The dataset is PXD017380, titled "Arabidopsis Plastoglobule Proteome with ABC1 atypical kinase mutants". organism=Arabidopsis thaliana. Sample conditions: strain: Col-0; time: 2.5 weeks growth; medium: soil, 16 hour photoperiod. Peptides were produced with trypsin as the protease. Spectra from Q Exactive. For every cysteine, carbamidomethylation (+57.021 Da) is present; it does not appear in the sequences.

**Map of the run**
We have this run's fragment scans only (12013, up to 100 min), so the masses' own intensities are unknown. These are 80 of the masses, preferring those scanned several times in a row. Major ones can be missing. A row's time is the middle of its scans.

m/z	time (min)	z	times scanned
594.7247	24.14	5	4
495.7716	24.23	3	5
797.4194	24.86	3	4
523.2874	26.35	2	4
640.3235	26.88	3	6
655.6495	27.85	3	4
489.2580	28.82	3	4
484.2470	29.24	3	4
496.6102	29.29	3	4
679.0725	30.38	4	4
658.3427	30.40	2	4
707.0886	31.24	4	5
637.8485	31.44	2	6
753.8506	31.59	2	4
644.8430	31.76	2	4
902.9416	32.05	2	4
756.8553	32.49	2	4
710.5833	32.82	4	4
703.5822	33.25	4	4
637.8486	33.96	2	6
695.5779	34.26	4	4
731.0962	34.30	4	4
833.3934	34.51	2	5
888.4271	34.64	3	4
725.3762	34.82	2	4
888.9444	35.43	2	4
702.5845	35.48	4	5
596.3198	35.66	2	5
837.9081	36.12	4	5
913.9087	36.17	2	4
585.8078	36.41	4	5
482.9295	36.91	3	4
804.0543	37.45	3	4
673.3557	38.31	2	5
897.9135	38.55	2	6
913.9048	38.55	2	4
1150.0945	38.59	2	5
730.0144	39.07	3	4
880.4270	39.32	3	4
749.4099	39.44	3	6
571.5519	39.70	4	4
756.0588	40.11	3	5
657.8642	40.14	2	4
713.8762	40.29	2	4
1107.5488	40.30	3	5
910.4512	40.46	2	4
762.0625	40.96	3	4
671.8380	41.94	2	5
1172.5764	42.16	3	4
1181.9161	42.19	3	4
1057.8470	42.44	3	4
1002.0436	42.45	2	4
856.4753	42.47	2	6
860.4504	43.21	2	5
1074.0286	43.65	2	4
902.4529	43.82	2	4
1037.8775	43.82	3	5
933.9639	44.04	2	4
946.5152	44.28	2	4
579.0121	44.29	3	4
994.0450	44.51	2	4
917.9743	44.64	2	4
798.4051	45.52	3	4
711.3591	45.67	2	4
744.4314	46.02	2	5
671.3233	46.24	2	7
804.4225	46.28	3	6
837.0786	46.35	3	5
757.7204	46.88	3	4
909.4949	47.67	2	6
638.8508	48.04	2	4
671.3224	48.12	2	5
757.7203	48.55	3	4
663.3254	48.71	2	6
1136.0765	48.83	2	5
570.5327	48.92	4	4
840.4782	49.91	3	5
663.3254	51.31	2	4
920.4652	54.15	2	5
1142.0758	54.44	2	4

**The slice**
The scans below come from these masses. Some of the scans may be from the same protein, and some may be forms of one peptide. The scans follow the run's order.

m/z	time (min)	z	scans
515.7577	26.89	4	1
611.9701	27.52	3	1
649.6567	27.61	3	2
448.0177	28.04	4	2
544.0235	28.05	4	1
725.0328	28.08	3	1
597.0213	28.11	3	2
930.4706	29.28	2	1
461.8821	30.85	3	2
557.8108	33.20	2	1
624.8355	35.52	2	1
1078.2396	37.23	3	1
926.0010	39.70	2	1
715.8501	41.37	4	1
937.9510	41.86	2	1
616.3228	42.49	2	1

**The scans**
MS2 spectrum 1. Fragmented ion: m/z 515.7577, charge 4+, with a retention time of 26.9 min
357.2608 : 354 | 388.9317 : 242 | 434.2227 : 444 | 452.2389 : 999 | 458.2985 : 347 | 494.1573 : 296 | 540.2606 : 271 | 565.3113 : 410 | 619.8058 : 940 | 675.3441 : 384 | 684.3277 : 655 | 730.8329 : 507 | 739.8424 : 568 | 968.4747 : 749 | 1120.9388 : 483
Marked peaks:
458.2985	y(4)
968.4747	y(8)
619.8058	y(11)^2
684.3277	y(12)^2
565.3113	b(5)
540.2606	y(9)-NH3^2
739.8424	y(13)-NH3^2
Possible sequences:
#1 VHSQIQEAAQHEEDTPLK: 90%
Protein: Calcium-transporting ATPase 1, endoplasmic reticulum-type (ECA1, P92939) (or a close relative)

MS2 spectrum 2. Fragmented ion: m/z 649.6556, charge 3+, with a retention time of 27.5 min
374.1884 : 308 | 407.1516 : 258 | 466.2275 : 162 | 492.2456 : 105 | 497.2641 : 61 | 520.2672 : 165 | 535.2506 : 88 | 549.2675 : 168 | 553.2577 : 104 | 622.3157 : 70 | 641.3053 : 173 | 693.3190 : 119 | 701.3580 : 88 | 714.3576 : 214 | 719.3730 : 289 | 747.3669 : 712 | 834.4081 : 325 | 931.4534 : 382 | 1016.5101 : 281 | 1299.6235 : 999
Marked peaks:
549.2675	y(5)
747.3669	y(7)
374.1884	y(7)^2
834.4081	y(8)
931.4534	y(9)
466.2275	y(9)^2
553.2577	y(11)^2
1299.6235	y(13)
714.3576	y(14)^2
407.1516	b(3)
1016.5101	b(9)
641.3053	y(13)-H2O^2
Possible sequences:
#1 YENLKPPSSPSPTAS[+27.9949]STR: 15%
#2 YENLKPPSSPSPTASS[+27.9949]TR: 15%
#3 YENLKPPSSPSPTASST[+27.9949]R: 5%
Protein: Protein TIC 62, chloroplastic (TIC62, Q8H0U5), if the peptide is right

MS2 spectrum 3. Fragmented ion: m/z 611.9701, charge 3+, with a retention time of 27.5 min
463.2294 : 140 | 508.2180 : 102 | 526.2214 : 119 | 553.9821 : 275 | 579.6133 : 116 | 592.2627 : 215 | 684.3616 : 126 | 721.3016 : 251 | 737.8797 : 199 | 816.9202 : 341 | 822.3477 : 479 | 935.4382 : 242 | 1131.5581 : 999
Marked peaks:
592.2627	y(5)
721.3016	y(6)
822.3477	y(7)
935.4382	y(8)
1131.5581	y(10)
Possible sequences:
#1 NM[+15.9949]VDVKPVITEESNDK: 90%
Protein: Protein TOPLESS (TPL, Q94AI7) (or a close relative)

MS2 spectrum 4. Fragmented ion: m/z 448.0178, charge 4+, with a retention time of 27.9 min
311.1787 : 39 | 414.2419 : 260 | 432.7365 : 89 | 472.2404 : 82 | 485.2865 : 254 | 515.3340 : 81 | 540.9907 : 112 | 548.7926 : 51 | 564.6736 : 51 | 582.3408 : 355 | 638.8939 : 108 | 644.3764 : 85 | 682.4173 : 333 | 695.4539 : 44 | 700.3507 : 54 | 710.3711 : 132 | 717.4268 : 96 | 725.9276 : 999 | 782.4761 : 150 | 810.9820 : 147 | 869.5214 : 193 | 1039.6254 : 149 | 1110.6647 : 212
Marked peaks:
414.2419	y(4)
485.2865	y(5)
582.3408	y(6)
638.8939	y(12)^2
682.4173	y(13)^2
725.9276	y(14)^2
782.4761	y(15)^2
810.9820	y(16)^2
540.9907	y(16)^3
564.6736	y(17)^3
717.4268	y(14)-NH3^2
644.3764	b(13)-NH3^2
Possible sequences:
#1 PAGLSSSLRPLKPAAAPR: 99%
Protein: Translocase of chloroplast 159, chloroplastic (TOC159, O81283)

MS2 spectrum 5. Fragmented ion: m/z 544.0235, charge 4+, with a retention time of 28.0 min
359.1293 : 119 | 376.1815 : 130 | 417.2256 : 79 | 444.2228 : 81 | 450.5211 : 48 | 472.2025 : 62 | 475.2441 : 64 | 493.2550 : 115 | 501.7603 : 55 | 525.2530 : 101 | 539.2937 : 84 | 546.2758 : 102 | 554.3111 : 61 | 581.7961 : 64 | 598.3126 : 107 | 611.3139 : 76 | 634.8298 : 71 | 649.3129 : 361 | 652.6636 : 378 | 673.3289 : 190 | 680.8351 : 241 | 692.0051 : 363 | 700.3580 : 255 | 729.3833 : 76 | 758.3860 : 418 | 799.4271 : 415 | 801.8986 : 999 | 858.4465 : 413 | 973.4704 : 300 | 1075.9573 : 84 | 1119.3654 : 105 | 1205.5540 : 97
Marked peaks:
376.1815	y(4)
475.2441	y(5)
799.4271	y(8)
758.3860	y(14)^2
801.8986	y(15)^2
858.4465	y(16)^2
973.4704	y(18)^2
649.3129	y(18)^3
692.0051	y(20)^3
Possible sequences:
#1 VGADDLSDSEKEKPNLVGDGK: 90%
Protein: Translocase of chloroplast 159, chloroplastic (TOC159, O81283)

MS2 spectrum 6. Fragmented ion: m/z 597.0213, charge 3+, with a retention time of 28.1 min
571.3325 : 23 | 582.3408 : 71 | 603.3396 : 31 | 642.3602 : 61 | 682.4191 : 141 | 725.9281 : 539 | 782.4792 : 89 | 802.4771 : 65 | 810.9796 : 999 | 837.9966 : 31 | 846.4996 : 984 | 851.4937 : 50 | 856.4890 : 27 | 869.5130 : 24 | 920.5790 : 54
The same neutral mass as scan 4, in a different charge state and at about the same time. The peaks in common include that scan's y(6), y(13)^2, y(14)^2, y(15)^2 and y(16)^2.
Marked peaks:
582.3408	y(6)
920.5790	y(9)
682.4191	y(13)^2
725.9281	y(14)^2
782.4792	y(15)^2
810.9796	y(16)^2
846.4996	y(17)^2
802.4771	y(16)-NH3^2
837.9966	y(17)-NH3^2
851.4937	b(9)-H2O
Possible sequences:
#1 PAGLSSSLRPLKPAAAPR: 90%
Protein: Translocase of chloroplast 159, chloroplastic (TOC159, O81283)

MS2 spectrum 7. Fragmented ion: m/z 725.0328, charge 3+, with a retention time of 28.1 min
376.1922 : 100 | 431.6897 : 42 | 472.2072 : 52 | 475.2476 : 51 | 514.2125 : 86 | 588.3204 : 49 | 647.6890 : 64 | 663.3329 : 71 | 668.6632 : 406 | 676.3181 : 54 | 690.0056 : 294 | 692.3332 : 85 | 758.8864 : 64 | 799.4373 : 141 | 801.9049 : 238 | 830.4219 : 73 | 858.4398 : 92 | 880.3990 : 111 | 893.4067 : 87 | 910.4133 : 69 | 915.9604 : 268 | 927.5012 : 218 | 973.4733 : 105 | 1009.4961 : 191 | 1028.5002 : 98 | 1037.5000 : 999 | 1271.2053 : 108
Same neutral mass as scan 5, at another charge and at about the same time. The peaks in common include scan 5's y(5), y(8), y(15)^2, y(16)^2 and y(18)^2.
Marked peaks:
475.2476	y(5)
799.4373	y(8)
801.9049	y(15)^2
858.4398	y(16)^2
915.9604	y(17)^2
973.4733	y(18)^2
1037.5000	y(20)^2
1028.5002	y(20)-H2O^2
Possible sequences:
#1 VGADDLSDSEKEKPNLVGDGK: 90%
Protein: Translocase of chloroplast 159, chloroplastic (TOC159, O81283)

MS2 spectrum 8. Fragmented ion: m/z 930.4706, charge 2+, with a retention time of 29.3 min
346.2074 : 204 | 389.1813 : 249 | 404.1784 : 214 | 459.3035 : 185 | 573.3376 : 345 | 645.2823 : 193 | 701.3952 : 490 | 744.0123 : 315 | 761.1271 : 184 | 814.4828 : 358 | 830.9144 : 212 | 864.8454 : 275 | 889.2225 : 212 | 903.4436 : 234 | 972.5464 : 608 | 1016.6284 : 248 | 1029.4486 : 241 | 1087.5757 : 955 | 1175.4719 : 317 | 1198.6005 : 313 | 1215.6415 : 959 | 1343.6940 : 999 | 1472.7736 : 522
Marked peaks:
346.2074	y(3)
573.3376	y(5)
701.3952	y(6)
814.4828	y(7)
972.5464	y(9)
1087.5757	y(10)
1215.6415	y(11)
1343.6940	y(12)
389.1813	b(3)
1198.6005	y(11)-NH3
1029.4486	b(9)-NH3
Possible sequences:
#1 LQM[+15.9949]QQQDSAIQNLQAK: 99%
Protein: Kinesin-like protein KIN-14A (KIN14A, Q9LX99)

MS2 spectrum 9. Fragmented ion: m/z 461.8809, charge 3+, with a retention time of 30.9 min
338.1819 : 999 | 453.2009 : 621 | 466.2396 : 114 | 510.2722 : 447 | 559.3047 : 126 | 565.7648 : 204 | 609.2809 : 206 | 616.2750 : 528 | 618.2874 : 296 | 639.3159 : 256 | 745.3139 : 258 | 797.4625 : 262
Marked peaks:
338.1819	y(2)
616.2750	y(4)
745.3139	y(5)
510.2722	b(4)
639.3159	b(5)
Possible sequences:
#1 KAYFEEYDYR: 99%
Protein: Translocase of chloroplast 159, chloroplastic (TOC159, O81283)

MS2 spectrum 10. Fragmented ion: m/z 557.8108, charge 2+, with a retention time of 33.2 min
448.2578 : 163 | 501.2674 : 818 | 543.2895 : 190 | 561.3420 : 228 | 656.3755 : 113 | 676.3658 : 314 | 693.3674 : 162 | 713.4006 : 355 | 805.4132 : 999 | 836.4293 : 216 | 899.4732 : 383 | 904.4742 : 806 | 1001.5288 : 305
Marked peaks:
448.2578	y(4)
561.3420	y(5)
676.3658	y(6)
805.4132	y(7)
904.4742	y(8)
1001.5288	y(9)
501.2674	y(9)^2
Possible sequences:
#1 LPVEDIVSSR: 99%
Protein: Translocase of chloroplast 159, chloroplastic (TOC159, O81283)

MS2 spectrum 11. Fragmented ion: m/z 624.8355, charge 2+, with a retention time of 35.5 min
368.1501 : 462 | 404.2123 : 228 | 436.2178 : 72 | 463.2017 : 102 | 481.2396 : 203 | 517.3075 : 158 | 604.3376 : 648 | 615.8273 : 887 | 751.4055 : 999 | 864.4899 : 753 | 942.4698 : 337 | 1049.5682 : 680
Marked peaks:
404.2123	y(4)
517.3075	y(5)
604.3376	y(6)
751.4055	y(7)
864.4899	y(8)
1049.5682	y(10)
481.2396	b(5)-NH3
942.4698	b(9)-H2O
615.8273	prec-H2O^2
Possible sequences:
#1 QAGQLFSLDAAK: 99%
Protein: Translocase of chloroplast 159, chloroplastic (TOC159, O81283)

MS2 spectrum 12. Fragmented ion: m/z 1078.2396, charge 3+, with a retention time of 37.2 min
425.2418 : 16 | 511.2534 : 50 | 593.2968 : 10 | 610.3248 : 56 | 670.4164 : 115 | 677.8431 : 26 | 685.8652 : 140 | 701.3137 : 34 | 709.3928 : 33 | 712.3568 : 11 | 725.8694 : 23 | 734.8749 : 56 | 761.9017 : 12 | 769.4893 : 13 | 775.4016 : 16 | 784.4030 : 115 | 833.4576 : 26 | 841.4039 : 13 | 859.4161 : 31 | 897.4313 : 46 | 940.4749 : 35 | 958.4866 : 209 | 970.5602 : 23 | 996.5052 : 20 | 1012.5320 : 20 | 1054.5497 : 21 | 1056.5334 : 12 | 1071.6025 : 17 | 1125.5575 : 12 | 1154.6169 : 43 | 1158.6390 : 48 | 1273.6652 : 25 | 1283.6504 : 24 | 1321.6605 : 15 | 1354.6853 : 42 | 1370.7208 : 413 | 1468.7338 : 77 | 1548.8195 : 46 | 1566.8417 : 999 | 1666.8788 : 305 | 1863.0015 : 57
Marked peaks:
670.4164	y(6)
769.4893	y(7)
970.5602	y(9)
1071.6025	y(10)
1158.6390	y(11)
1273.6652	y(12)
1370.7208	y(13)
685.8652	y(13)^2
1566.8417	y(15)
833.4576	y(16)^2
859.4161	b(8)
958.4866	b(9)
1154.6169	b(11)
1283.6504	b(12)
1354.6853	b(13)
677.8431	b(13)^2
1468.7338	b(14)
734.8749	b(14)^2
784.4030	b(15)^2
1666.8788	b(16)
1863.0015	b(18)
1548.8195	y(15)-H2O
841.4039	b(8)-H2O
940.4749	b(9)-H2O
725.8694	b(14)-H2O^2
775.4016	b(15)-H2O^2
1321.6605	b(26)-H2O^2
425.2418	VPVE internal
511.2534	PVEAN internal
610.3248	PVEANV internal
Possible sequences:
#1 SKEVDATQVPVEANVVPVPDSTSNVPVVEVK: 99%
Protein: Protein TIC 62, chloroplastic (TIC62, Q8H0U5)

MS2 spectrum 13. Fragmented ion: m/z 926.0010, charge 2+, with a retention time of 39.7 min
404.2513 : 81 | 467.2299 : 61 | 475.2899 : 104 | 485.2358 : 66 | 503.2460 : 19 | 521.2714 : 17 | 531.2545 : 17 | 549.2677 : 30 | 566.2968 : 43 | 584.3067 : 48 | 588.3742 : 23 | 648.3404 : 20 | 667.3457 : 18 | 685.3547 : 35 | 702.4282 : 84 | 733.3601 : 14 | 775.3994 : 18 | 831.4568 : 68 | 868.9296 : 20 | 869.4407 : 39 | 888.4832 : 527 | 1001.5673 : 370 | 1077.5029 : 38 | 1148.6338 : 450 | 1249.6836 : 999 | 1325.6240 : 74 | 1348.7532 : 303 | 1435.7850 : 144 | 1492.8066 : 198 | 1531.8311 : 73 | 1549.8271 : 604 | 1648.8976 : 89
Marked peaks:
404.2513	y(4)
475.2899	y(5)
588.3742	y(6)
831.4568	y(8)
888.4832	y(9)
1001.5673	y(10)
1148.6338	y(11)
1249.6836	y(12)
1348.7532	y(13)
1435.7850	y(14)
1492.8066	y(15)
1549.8271	y(16)
1648.8976	y(17)
503.2460	b(6)
1531.8311	y(16)-H2O
485.2358	b(6)-H2O
584.3067	b(7)-H2O
685.3547	b(8)-H2O
Possible sequences:
#1 TTVGGSVTFLGENIATGVK: 99%
Protein: Translocase of chloroplast 159, chloroplastic (TOC159, O81283)

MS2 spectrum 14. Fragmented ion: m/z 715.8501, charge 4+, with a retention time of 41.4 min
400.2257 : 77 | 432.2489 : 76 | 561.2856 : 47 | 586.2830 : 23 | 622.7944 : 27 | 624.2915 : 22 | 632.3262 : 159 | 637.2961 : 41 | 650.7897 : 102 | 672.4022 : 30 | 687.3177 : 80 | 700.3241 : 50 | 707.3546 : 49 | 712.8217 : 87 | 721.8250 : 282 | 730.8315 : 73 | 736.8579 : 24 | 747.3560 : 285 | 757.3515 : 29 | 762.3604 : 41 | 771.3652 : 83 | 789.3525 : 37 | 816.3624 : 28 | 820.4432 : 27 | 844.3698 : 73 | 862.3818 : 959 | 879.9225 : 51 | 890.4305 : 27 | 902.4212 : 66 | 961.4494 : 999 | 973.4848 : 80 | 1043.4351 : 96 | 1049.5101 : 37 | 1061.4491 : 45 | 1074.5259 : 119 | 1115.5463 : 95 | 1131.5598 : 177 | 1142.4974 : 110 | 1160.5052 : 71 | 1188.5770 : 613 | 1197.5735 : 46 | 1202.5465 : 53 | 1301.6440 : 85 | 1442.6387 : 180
Marked peaks:
432.2489	y(4)
561.2856	y(5)
632.3262	y(6)
747.3560	y(7)
862.3818	y(8)
961.4494	y(9)
1074.5259	y(10)
1131.5598	y(11)
1188.5770	y(12)
1301.6440	y(13)
400.2257	b(5)
586.2830	b(7)
700.3241	b(8)
757.3515	b(9)
1115.5463	b(12)
622.7944	b(13)^2
687.3177	b(14)^2
730.8315	b(15)^2
844.3698	y(8)-H2O
1442.6387	b(15)-H2O
721.8250	b(15)-H2O^2
771.3652	b(16)-H2O^2
Possible sequences:
#1 AASAVADNGTKEEESVLGGIVDDAEEGVK: 99%
Protein: Translocase of chloroplast 159, chloroplastic (TOC159, O81283)

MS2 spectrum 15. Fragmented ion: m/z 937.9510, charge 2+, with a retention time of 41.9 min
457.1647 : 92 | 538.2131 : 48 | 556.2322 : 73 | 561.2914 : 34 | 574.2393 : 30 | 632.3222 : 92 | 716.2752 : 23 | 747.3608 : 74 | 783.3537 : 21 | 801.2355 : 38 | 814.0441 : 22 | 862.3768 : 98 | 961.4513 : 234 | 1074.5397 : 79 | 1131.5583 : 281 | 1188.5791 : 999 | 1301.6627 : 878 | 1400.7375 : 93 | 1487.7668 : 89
Relative to scan 14, this peptide measures about 985.48 Da lighter. Shared peaks include that scan's y(6), y(7), y(8), y(9), y(10), y(11), y(12) and y(13).
Marked peaks:
561.2914	y(5)
632.3222	y(6)
747.3608	y(7)
862.3768	y(8)
961.4513	y(9)
1074.5397	y(10)
1131.5583	y(11)
1188.5791	y(12)
1301.6627	y(13)
1400.7375	y(14)
1487.7668	y(15)
574.2393	b(5)
457.1647	b(4)-H2O
556.2322	b(5)-H2O
783.3537	b(8)-H2O
Possible sequences:
#1 EEESVLGGIVDDAEEGVK: 99%
Protein: Translocase of chloroplast 159, chloroplastic (TOC159, O81283)

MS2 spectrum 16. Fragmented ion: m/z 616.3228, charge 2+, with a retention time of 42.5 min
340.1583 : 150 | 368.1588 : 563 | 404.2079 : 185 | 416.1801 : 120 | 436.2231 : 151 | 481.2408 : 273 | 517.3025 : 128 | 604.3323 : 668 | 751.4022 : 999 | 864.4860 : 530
Relative to scan 11, the neutral mass is about 17.03 Da lighter. Recurring here: that scan's y(5), y(6), y(7) and y(8).
Marked peaks:
517.3025	y(5)
604.3323	y(6)
751.4022	y(7)
864.4860	y(8)
368.1588	b(4)
481.2408	b(5)
Possible sequences:
#1 [-17.0265]-QAGQLFSLDAAK: 90%
Protein: Translocase of chloroplast 159, chloroplastic (TOC159, O81283)

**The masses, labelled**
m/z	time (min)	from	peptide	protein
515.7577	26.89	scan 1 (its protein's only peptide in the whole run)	VHSQIQEAAQHEEDTPLK	ECA1 (or a close relative) (rests on one peptide)
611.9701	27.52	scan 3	NM[+15.9949]VDVKPVITEESNDK	TPL (or a close relative)
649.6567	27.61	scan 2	YENLKPPSSPSPTAS[+27.9949]STR (only a guess)	TIC62, if the peptide is right
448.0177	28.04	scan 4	PAGLSSSLRPLKPAAAPR	TOC159
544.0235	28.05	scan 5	VGADDLSDSEKEKPNLVGDGK	TOC159
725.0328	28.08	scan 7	VGADDLSDSEKEKPNLVGDGK	TOC159
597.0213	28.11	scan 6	PAGLSSSLRPLKPAAAPR	TOC159
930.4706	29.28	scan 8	LQM[+15.9949]QQQDSAIQNLQAK	KIN14A
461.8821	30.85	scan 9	KAYFEEYDYR	TOC159
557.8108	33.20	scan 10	LPVEDIVSSR	TOC159
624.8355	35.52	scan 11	QAGQLFSLDAAK	TOC159
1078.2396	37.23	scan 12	SKEVDATQVPVEANVVPVPDSTSNVPVVEVK	TIC62
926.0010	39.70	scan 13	TTVGGSVTFLGENIATGVK	TOC159
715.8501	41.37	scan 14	AASAVADNGTKEEESVLGGIVDDAEEGVK	TOC159
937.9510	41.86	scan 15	EEESVLGGIVDDAEEGVK	TOC159
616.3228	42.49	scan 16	[-17.0265]-QAGQLFSLDAAK	TOC159

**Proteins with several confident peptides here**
- Scans 4, 5, 6, 7, 9, 10, 11, 13, 14, 15 and 16: 8 peptides of Translocase of chloroplast 159, chloroplastic (TOC159, O81283). These scans cover residues 65-85, 354-382, 597-606, 740-757, 827-838, 1168-1177 and 1352-1370 of its 1503 residues.